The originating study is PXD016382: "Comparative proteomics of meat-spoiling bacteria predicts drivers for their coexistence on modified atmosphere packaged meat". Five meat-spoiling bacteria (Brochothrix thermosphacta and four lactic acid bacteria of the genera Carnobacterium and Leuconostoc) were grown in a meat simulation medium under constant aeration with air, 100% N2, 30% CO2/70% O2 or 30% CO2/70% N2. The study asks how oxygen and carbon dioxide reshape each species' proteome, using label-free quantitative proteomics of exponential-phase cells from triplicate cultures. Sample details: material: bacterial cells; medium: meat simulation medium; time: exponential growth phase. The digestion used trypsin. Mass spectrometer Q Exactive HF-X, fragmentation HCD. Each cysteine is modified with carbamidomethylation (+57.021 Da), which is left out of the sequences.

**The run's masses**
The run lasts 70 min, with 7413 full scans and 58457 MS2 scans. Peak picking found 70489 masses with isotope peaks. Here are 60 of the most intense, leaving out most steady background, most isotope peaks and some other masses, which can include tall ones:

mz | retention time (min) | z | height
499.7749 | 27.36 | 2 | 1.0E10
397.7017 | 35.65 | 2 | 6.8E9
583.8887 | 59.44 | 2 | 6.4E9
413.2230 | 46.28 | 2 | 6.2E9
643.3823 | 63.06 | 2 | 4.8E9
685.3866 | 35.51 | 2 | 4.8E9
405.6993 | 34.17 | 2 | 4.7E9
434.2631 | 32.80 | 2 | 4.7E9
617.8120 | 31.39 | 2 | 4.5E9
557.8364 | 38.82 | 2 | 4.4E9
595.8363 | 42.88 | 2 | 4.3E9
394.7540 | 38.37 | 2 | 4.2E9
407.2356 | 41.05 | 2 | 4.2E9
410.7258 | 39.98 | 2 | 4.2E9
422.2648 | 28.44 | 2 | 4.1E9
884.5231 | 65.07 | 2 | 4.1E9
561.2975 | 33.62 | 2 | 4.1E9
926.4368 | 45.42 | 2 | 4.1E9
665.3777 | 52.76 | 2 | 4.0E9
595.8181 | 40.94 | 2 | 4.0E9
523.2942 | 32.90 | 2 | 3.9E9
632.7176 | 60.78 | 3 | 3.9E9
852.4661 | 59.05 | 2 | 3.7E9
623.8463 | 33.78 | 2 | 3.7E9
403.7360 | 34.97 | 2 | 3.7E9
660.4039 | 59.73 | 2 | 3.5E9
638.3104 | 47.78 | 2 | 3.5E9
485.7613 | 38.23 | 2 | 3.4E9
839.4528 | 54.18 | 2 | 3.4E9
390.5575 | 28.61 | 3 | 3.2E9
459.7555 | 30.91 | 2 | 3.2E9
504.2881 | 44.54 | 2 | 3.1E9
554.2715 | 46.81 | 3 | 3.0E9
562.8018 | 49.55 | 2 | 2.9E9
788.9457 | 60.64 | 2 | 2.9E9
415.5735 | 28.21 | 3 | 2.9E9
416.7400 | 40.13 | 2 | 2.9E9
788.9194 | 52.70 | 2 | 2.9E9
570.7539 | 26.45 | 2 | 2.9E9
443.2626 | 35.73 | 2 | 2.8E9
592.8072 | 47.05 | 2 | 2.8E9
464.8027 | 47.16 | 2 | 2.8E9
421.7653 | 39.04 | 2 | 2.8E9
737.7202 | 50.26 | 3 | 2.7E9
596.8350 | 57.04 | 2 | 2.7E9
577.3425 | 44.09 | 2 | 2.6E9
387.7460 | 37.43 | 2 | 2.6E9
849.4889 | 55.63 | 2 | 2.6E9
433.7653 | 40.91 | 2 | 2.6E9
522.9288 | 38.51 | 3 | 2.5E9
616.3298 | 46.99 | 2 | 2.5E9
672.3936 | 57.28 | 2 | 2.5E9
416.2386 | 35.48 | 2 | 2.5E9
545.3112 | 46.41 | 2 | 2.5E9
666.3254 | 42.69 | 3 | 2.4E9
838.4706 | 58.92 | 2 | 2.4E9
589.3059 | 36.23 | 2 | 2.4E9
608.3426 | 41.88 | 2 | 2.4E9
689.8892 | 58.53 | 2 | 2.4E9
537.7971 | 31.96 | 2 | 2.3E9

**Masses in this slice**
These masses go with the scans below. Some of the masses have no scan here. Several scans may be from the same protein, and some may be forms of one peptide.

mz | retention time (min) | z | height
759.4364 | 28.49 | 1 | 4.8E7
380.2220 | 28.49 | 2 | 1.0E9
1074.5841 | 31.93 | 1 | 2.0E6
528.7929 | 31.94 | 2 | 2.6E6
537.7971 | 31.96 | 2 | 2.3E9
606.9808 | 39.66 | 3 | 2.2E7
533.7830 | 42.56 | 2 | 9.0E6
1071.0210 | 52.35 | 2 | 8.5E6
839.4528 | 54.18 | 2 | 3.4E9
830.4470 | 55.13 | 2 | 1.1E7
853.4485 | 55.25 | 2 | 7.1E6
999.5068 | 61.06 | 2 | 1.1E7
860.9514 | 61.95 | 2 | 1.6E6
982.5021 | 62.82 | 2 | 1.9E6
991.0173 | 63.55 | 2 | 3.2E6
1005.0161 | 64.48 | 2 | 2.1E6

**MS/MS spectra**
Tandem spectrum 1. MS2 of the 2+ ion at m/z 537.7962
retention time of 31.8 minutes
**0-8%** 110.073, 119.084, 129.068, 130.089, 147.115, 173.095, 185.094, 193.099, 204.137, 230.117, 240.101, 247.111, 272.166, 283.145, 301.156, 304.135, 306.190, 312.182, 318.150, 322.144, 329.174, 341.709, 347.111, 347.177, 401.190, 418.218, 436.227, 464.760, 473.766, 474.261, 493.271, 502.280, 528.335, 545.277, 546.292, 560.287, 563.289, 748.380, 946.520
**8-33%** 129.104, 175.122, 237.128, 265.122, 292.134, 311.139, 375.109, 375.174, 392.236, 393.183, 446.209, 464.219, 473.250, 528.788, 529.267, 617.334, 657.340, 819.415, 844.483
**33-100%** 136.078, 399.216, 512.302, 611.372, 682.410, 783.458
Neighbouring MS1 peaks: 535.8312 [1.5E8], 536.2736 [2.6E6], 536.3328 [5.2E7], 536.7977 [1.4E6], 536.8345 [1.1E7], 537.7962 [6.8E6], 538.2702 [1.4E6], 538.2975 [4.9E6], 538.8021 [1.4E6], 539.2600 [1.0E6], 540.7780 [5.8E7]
Candidates, best first:
* AGYTAVISHR	99%
Annotated peaks: 110.07 imm(H), 129.07 b2, 136.08 imm(Y), 173.10 internal TA, 175.12 y1, 237.13 internal YT-CO, 247.11 internal YT-H2O, 265.12 internal YT, 272.17 internal TAV, 292.13 b3, 304.14 internal GYT-H2O, 306.19 y5^2, 312.18 y2, 322.14 internal GYT, 341.71 y6^2, 375.17 b4-H2O, 392.24 y7^2, 393.18 b4, 399.22 y3, 436.23 a5, 446.21 b5-H2O, 464.22 b5, 464.76 y8-H2O^2, 473.77 y8^2, 493.27 y9-H2O^2, 502.28 y9^2, 512.30 y4, 528.79 prec-H2O^2, 545.28 b6-H2O, 563.29 b6, 611.37 y5, 682.41 y6, 783.46 y7, 946.52 y8

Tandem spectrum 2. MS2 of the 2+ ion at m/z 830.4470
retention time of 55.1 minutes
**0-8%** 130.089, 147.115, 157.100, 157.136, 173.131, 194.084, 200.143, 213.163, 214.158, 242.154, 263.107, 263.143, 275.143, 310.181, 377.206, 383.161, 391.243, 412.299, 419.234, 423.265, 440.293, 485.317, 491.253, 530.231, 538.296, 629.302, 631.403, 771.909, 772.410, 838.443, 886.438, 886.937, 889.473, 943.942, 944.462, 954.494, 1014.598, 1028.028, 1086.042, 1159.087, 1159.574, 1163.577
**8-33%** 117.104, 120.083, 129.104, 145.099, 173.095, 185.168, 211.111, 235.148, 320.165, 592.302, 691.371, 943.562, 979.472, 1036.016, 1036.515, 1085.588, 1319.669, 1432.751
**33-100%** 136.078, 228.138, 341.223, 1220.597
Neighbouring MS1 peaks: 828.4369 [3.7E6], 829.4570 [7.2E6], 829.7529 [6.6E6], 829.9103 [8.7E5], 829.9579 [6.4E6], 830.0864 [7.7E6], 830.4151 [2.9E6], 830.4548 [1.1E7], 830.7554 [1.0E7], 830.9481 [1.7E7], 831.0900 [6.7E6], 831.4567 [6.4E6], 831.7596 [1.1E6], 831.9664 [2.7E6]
Candidates, best first:
* VQLVGDD(-18.01)LFVTNTEK	45%
* VQLVGD(-18.01)DLFVTNTEK	40%
Positional isomers that this scan does not fully resolve.
Annotated peaks, assuming the first: 120.08 imm(F), 129.10 y1-H2O, 130.09 y1-NH3, 147.12 y1, 157.10 internal VG, 185.17 internal LV-CO, 200.14 a2, 211.11 b2-NH3, 213.16 internal LV, 214.16 internal QL-CO, 228.14 b2, 242.15 internal QL, 341.22 b3, 377.21 y3, 383.16 internal GDD(-18.01)L, 412.30 a4, 423.27 b4-NH3, 440.29 b4, 491.25 y4, 592.30 y5, 691.37 y6, 771.91 y14-H2O^2, 772.41 y14-H2O^2+i, 838.44 y7, 1163.58 y10, 1220.60 y11, 1319.67 y12, 1432.75 y13

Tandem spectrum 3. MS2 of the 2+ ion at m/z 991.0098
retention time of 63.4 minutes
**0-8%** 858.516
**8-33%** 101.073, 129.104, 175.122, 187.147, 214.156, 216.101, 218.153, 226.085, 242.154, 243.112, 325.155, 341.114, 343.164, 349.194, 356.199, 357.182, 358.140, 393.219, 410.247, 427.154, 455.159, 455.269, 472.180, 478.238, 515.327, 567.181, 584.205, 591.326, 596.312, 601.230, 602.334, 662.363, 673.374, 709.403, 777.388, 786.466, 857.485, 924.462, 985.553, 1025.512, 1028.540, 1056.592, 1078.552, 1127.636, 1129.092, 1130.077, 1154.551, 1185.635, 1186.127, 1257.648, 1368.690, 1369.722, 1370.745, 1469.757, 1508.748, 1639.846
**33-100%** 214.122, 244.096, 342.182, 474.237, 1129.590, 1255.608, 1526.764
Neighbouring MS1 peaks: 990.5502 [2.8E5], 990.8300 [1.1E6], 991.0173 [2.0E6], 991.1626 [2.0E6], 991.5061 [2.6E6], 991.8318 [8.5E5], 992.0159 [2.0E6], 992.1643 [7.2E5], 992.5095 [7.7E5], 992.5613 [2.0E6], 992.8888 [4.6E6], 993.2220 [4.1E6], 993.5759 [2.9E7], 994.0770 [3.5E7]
Candidates, best first:
* VNQIGTLTETFDAIEMAK	90%
Annotated peaks: 101.07 imm(Q), 129.10 y1-H2O, 214.12 b2, 218.15 y2, 325.16 b3-NH3, 342.18 b3, 349.19 y3, 356.20 internal NQI, 455.27 b4, 478.24 y4, 591.33 y5, 596.31 b6-NH3, 662.36 y6, 709.40 b7-NH3, 777.39 y7, 924.46 y8, 1025.51 y9, 1154.55 y10, 1255.61 y11, 1368.69 y12, 1508.75 y14-H2O, 1526.76 y14, 1639.85 y15

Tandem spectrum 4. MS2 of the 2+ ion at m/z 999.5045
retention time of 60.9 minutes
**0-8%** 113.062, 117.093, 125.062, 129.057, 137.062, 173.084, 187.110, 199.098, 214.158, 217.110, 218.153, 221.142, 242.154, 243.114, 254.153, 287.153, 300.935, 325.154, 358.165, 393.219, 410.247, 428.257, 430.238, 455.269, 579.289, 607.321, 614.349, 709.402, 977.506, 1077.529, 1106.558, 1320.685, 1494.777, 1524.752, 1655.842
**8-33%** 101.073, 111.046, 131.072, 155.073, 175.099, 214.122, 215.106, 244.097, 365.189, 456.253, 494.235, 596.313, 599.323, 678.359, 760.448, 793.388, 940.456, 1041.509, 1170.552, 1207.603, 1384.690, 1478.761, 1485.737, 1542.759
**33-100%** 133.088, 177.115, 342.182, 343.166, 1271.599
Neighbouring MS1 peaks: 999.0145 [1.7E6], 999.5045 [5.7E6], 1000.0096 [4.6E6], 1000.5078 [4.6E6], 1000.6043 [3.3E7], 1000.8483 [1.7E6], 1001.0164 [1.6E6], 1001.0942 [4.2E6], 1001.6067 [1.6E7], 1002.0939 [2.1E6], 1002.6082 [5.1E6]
Candidates, best first:
* VN(+0.98)QIGTLTETFDAIEM(+15.99)AK	90%
* VNQ(+0.98)IGTLTETFDAIEM(+15.99)AK	5%
Positional isomers that this scan does not fully resolve.
Annotated peaks, assuming the first: 101.07 imm(Q), 187.11 a2, 214.16 internal QI-CO, 215.11 b2, 218.15 y2, 242.15 internal QI, 244.10 internal N(+0.98)Q, 325.15 b3-H2O, 343.17 b3, 365.19 y3, 428.26 a4, 430.24 y4-CH4SO, 456.25 b4, 494.24 y4, 596.31 b6-H2O, 607.32 y5, 678.36 y6, 709.40 b7-H2O, 793.39 y7, 940.46 y8, 977.51 y9-CH4SO, 1041.51 y9, 1106.56 y10-CH4SO, 1170.55 y10, 1207.60 y11-CH4SO, 1271.60 y11, 1320.69 y12-CH4SO, 1384.69 y12, 1478.76 y14-CH4SO, 1485.74 y13, 1524.75 y14-H2O, 1542.76 y14, 1655.84 y15

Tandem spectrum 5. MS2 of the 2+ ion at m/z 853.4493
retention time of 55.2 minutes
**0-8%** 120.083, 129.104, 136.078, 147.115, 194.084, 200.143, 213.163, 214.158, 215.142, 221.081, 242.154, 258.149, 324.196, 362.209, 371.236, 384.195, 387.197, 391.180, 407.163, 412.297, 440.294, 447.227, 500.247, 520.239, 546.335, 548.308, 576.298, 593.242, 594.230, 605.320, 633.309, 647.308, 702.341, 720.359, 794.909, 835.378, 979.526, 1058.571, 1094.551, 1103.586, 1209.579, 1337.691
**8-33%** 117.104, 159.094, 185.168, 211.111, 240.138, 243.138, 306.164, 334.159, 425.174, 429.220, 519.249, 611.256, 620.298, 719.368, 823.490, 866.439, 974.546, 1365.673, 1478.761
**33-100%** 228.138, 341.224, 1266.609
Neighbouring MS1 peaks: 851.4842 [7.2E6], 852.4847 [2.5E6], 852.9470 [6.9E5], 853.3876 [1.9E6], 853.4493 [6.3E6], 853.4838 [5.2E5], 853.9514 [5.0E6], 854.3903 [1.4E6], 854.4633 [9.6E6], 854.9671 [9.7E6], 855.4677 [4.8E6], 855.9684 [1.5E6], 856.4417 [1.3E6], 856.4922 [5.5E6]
Candidates, best first:
* VQLVGDDLFVTNT(+27.99)EK	85%
Annotated peaks: 120.08 imm(F), 129.10 y1-H2O, 147.12 y1, 185.17 internal LV-CO, 200.14 a2, 211.11 b2-NH3, 213.16 internal LV, 214.16 internal QL-CO, 228.14 b2, 242.15 internal QL, 258.15 y2-H2O, 324.20 b3-NH3, 341.22 b3, 387.20 y3-H2O, 412.30 a4, 440.29 b4, 519.25 y4, 620.30 y5, 702.34 y6-NH3, 719.37 y6, 794.91 y14-H2O^2, 866.44 y7, 979.53 y8, 1094.55 y9, 1209.58 y10, 1266.61 y11, 1365.67 y12, 1478.76 y13

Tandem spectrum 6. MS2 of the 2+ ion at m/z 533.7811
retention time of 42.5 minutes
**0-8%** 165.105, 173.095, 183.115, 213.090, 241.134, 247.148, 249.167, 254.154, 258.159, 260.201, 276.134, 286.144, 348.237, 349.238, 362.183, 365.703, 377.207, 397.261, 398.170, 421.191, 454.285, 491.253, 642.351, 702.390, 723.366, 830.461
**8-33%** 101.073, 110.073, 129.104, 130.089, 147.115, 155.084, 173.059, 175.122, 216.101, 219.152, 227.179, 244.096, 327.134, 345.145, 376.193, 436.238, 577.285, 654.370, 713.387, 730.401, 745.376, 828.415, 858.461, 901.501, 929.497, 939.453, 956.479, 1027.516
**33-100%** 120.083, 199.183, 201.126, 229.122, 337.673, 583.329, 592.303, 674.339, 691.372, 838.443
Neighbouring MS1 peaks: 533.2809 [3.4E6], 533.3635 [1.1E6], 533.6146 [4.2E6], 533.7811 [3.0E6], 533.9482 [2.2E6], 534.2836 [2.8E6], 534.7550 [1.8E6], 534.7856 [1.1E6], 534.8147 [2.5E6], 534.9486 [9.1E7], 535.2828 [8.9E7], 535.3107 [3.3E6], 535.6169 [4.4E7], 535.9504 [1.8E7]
Candidates, best first:
* DLFVTNTEK	99%
Annotated peaks: 120.08 imm(F), 129.10 y1-H2O, 130.09 y1-NH3, 147.12 y1, 201.13 a2, 216.10 internal TN, 219.15 internal FV-CO, 229.12 b2, 247.15 internal FV, 327.13 internal NTE-H2O, 337.67 y6-NH3^2, 345.15 internal NTE, 376.19 b3, 377.21 y3, 491.25 y4, 592.30 y5, 674.34 y6-NH3, 691.37 y6, 838.44 y7

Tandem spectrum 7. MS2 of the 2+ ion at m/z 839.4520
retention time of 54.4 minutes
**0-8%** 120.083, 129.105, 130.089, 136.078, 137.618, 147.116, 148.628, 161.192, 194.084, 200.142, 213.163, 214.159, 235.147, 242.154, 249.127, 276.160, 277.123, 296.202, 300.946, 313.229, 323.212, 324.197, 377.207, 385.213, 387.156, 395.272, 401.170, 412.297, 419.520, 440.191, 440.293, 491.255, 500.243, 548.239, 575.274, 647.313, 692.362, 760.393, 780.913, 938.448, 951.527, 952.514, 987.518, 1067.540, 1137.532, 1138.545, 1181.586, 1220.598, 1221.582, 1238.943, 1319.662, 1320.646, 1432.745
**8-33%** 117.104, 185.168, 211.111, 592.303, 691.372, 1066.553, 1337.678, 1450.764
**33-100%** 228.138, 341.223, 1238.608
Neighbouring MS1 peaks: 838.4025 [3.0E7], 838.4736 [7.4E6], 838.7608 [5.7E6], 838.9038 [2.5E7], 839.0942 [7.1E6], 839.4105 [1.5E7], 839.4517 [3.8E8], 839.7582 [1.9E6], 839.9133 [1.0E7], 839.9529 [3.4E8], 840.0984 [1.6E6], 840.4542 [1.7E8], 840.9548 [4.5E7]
Against scan 5, the neutral mass is about 27.99 Da lighter. Recurring here: scan 5's b2, b3, b4 and y1. Shifted by that mass: that scan's y4 to 491.26, y5 to 592.30, y6 to 691.37, y8 to 951.53, y9 to 1066.55.
Candidates, best first:
* VQLVGDDLFVTNTEK	99%
Annotated peaks: 120.08 imm(F), 129.11 y1-H2O, 130.09 y1-NH3, 147.12 y1, 185.17 internal LV-CO, 200.14 a2, 211.11 b2-NH3, 213.16 internal LV, 214.16 internal QL-CO, 228.14 b2, 242.15 internal QL, 276.16 y2, 313.23 a3, 323.21 b3-H2O, 324.20 b3-NH3, 341.22 b3, 377.21 y3, 385.21 internal LVGD, 387.16 internal VGDD, 401.17 internal GDDL, 412.30 a4, 440.29 b4, 491.26 y4, 575.27 y5-NH3, 592.30 y5, 691.37 y6, 780.91 y14-H2O^2, 951.53 y8, 1066.55 y9, 1181.59 y10, 1220.60 y11-H2O, 1221.58 y11-NH3, 1238.61 y11, 1319.66 y12-H2O, 1320.65 y12-NH3, 1337.68 y12, 1432.75 y13-H2O, 1450.76 y13

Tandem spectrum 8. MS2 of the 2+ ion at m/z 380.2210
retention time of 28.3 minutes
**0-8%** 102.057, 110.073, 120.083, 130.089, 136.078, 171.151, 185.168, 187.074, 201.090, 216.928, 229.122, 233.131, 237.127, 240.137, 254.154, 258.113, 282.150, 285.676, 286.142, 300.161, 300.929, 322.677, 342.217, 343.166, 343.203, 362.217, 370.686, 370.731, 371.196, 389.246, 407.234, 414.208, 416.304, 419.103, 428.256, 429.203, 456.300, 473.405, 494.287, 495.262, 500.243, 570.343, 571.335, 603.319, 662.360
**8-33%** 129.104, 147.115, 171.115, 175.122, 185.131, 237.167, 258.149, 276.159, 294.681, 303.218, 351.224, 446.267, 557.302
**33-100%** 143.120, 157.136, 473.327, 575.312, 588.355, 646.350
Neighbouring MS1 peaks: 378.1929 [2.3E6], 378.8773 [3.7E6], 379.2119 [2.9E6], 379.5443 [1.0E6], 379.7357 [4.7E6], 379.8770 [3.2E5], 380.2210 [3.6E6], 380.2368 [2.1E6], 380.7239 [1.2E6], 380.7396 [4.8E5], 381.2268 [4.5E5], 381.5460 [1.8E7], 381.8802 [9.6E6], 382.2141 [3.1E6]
Candidates, best first:
* LAEGIEK	99%
Annotated peaks: 102.06 imm(E), 129.10 y1-H2O, 130.09 y1-NH3, 147.12 y1, 157.14 a2, 185.13 b2, 258.11 internal AEG, 258.15 y2-H2O, 276.16 y2, 282.15 internal EGI-H2O, 300.16 internal EGI, 343.20 a4, 371.20 b4, 389.25 y3, 428.26 y4-H2O, 429.20 internal EGIE, 446.27 y4, 557.30 y5-H2O, 575.31 y5, 646.35 y6

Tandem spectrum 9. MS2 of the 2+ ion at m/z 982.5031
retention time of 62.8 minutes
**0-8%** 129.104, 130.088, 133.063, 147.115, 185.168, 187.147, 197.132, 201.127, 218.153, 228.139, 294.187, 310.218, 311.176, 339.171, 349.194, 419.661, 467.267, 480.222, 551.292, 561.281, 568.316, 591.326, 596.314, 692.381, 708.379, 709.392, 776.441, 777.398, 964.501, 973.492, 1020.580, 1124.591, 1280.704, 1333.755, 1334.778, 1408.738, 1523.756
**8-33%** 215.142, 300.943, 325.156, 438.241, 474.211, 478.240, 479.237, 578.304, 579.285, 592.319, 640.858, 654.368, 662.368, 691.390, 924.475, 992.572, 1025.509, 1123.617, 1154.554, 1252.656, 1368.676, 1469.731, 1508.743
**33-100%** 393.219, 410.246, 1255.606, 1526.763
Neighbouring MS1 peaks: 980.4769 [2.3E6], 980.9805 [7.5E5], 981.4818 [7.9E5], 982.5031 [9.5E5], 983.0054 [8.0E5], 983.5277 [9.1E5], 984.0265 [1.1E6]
Relative to scan 3, the neutral mass is about 17.01 Da lighter. The peaks in common include that scan's y6, y7, y8, y9, y10, y11, y12 and y14.
Candidates, best first:
* VN(-17.03)QIGTLTETFDAIEMAK	50%
* VNQ(-17.03)IGTLTETFDAIEMAK	20%
Positional isomers that this scan does not fully resolve.
Annotated peaks, assuming the first: 129.10 y1-H2O, 130.09 y1-NH3, 147.12 y1, 201.13 y2-NH3, 218.15 y2, 325.16 b3, 339.17 internal N(-17.03)QI, 349.19 y3, 410.25 a4, 438.24 b4, 478.24 y4, 568.32 a6, 578.30 b6-H2O, 579.29 b6-NH3, 591.33 y5, 596.31 b6, 662.37 y6, 691.39 b7-H2O, 692.38 b7-NH3, 709.39 b7, 777.40 y7, 924.48 y8, 973.49 prec-H2O^2, 1025.51 y9, 1154.55 y10, 1255.61 y11, 1368.68 y12, 1469.73 y13, 1508.74 y14-H2O, 1526.76 y14

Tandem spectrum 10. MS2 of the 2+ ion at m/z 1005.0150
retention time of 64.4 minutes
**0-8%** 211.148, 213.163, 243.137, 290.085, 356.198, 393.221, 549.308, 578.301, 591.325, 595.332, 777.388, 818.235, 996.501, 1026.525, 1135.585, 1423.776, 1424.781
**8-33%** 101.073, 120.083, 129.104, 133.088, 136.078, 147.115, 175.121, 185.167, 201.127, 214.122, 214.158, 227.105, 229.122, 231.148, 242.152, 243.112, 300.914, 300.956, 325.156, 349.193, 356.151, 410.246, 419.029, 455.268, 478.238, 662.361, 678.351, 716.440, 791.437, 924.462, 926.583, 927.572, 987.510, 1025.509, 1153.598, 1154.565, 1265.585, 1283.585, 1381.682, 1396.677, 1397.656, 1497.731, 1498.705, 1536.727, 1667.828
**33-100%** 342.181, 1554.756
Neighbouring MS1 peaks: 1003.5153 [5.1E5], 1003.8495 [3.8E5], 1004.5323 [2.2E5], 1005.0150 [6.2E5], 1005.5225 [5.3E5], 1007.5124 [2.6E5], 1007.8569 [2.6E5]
Relative to scan 3, this peptide measures about 28.01 Da heavier. Recurring here: scan 3's y3, y4, y5, y6, y7, y8, y9 and y10. Moved by the same mass: that scan's y12 to 1396.68, y14 to 1554.76, y15 to 1667.83.
Candidates, best first:
* VNQIGTLT(+27.99)ETFDAIEMAK	90%
Annotated peaks: 101.07 imm(Q), 120.08 imm(F), 129.10 y1-H2O, 147.12 y1, 201.13 y2-NH3, 214.12 b2, 214.16 internal QI-CO, 242.15 internal QI, 243.11 internal NQ, 243.14 internal LT(+27.99), 325.16 b3-NH3, 342.18 b3, 349.19 y3, 356.20 internal NQI, 455.27 b4, 478.24 y4, 591.33 y5, 595.33 b6-H2O, 662.36 y6, 777.39 y7, 924.46 y8, 996.50 prec-NH3^2, 1025.51 y9, 1154.57 y10, 1265.59 y11-H2O, 1283.59 y11, 1396.68 y12, 1497.73 y13, 1536.73 y14-H2O, 1554.76 y14, 1667.83 y15

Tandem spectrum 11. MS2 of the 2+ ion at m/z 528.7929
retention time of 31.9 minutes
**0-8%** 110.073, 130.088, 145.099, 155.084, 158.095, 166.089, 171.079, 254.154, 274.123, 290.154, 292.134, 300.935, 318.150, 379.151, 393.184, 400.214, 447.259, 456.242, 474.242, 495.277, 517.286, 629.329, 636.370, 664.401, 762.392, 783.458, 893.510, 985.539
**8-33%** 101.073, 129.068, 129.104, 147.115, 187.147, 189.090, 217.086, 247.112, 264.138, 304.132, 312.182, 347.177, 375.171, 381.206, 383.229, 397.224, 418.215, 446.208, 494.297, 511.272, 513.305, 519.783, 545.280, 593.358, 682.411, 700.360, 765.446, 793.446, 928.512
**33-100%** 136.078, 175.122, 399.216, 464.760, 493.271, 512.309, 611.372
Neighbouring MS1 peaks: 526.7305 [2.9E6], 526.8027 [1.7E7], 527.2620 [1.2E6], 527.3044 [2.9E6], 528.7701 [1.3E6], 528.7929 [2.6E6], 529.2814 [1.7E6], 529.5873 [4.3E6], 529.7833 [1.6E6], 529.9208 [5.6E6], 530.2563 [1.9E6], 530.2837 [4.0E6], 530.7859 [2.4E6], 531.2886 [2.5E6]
Against scan 1, the neutral mass is about 18.01 Da lighter. Recurring here: that scan's b2, b3, y1, y2, y3, y5 and y6. Moved by the same mass, divided by the ion's charge: that scan's b4 to 375.17, b5 to 446.21, b6 to 545.28, y7 to 765.45, y7^2 to 383.23.
Candidates, best first:
* AGYT(-18.01)AVISHR	85%
Annotated peaks: 101.07 a2, 110.07 imm(H), 129.07 b2, 136.08 imm(Y), 155.08 internal T(-18.01)A, 158.10 y1-NH3, 175.12 y1, 247.11 internal YT(-18.01), 254.15 internal T(-18.01)AV, 264.14 a3, 274.12 b3-H2O, 292.13 b3, 304.13 internal GYT(-18.01), 312.18 y2, 318.15 internal YT(-18.01)A, 347.18 a4, 375.17 b4, 381.21 y3-H2O, 383.23 y7^2, 399.22 y3, 418.22 a5, 446.21 b5, 456.24 y8-NH3^2, 464.76 y8^2, 493.27 y9^2, 495.28 y4-NH3, 517.29 a6, 519.78 prec-H2O^2, 545.28 b6, 593.36 y5-H2O, 611.37 y5, 664.40 y6-H2O, 682.41 y6, 765.45 y7, 928.51 y8, 985.54 y9

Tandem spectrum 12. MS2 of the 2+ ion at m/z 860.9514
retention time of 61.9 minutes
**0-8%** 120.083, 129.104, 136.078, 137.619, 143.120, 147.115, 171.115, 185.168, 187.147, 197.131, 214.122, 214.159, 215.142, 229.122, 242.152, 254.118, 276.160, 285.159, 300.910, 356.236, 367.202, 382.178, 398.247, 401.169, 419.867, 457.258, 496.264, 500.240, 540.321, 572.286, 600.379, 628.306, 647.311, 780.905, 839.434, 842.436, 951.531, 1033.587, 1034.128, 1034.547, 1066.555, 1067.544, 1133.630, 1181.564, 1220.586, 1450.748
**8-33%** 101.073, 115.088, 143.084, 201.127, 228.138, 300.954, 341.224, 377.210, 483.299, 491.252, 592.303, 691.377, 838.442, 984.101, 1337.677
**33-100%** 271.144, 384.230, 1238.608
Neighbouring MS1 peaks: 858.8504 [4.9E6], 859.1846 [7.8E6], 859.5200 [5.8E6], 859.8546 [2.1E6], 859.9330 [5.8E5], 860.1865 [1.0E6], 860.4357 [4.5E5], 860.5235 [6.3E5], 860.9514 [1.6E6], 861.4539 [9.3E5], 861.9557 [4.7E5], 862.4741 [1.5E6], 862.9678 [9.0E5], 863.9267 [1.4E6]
Compared with scan 7, the neutral mass is about 43.00 Da heavier. The peaks in common include scan 7's y3, y4, y5, y6, y8, y9, y11 and y12. Shifted by that mass: scan 7's b2 to 271.14, b3 to 384.23, b4 to 483.30.
Candidates, best first:
* (+43.01)-VQLVGDDLFVTNTEK	85%
Annotated peaks: 101.07 imm(Q), 115.09 a1, 120.08 imm(F), 129.10 y1-H2O, 143.08 b1, 147.12 y1, 201.13 internal VT, 214.16 internal QL-CO, 229.12 internal DL, 242.15 internal QL, 254.12 b2-NH3, 271.14 b2, 276.16 y2, 341.22 internal QLV, 356.24 a3, 367.20 b3-NH3, 377.21 y3, 384.23 b3, 398.25 internal QLVG, 401.17 internal GDDL, 483.30 b4, 491.25 y4, 540.32 b5, 592.30 y5, 691.38 y6, 780.91 y14-H2O^2, 838.44 y7, 951.53 y8, 1066.56 y9, 1220.59 y11-H2O, 1238.61 y11, 1337.68 y12

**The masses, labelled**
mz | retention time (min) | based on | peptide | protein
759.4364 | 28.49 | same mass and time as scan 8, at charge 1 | LAEGIEK | eno
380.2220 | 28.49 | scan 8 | LAEGIEK | eno
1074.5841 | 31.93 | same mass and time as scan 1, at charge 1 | AGYTAVISHR | eno
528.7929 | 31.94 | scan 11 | AGYT(-18.01)AVISHR | eno
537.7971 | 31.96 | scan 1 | AGYTAVISHR | eno
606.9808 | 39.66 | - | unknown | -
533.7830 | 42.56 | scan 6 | DLFVTNTEK | eno
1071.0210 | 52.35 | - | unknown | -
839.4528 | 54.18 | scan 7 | VQLVGDDLFVTNTEK | eno
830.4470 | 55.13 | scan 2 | VQLVGDD(-18.01)LFVTNTEK (site uncertain) | eno
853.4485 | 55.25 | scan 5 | VQLVGDDLFVTNT(+27.99)EK | eno
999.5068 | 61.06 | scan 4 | VN(+0.98)QIGTLTETFDAIEM(+15.99)AK (site uncertain) | eno
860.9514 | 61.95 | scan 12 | (+43.01)-VQLVGDDLFVTNTEK | eno
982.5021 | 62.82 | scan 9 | VN(-17.03)QIGTLTETFDAIEMAK (uncertain) | eno, if the peptide is right
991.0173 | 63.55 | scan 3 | VNQIGTLTETFDAIEMAK | eno
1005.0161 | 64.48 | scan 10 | VNQIGTLT(+27.99)ETFDAIEMAK | eno

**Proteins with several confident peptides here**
- Scans 1, 2, 3, 4, 5, 6, 7, 8, 10, 11 and 12: 5 peptides of Enolase (eno, A0A1D2K5L8). These scans cover residues 310-331, 341-358 and 360-369 of its 431 residues. Scan 9 may belong here too.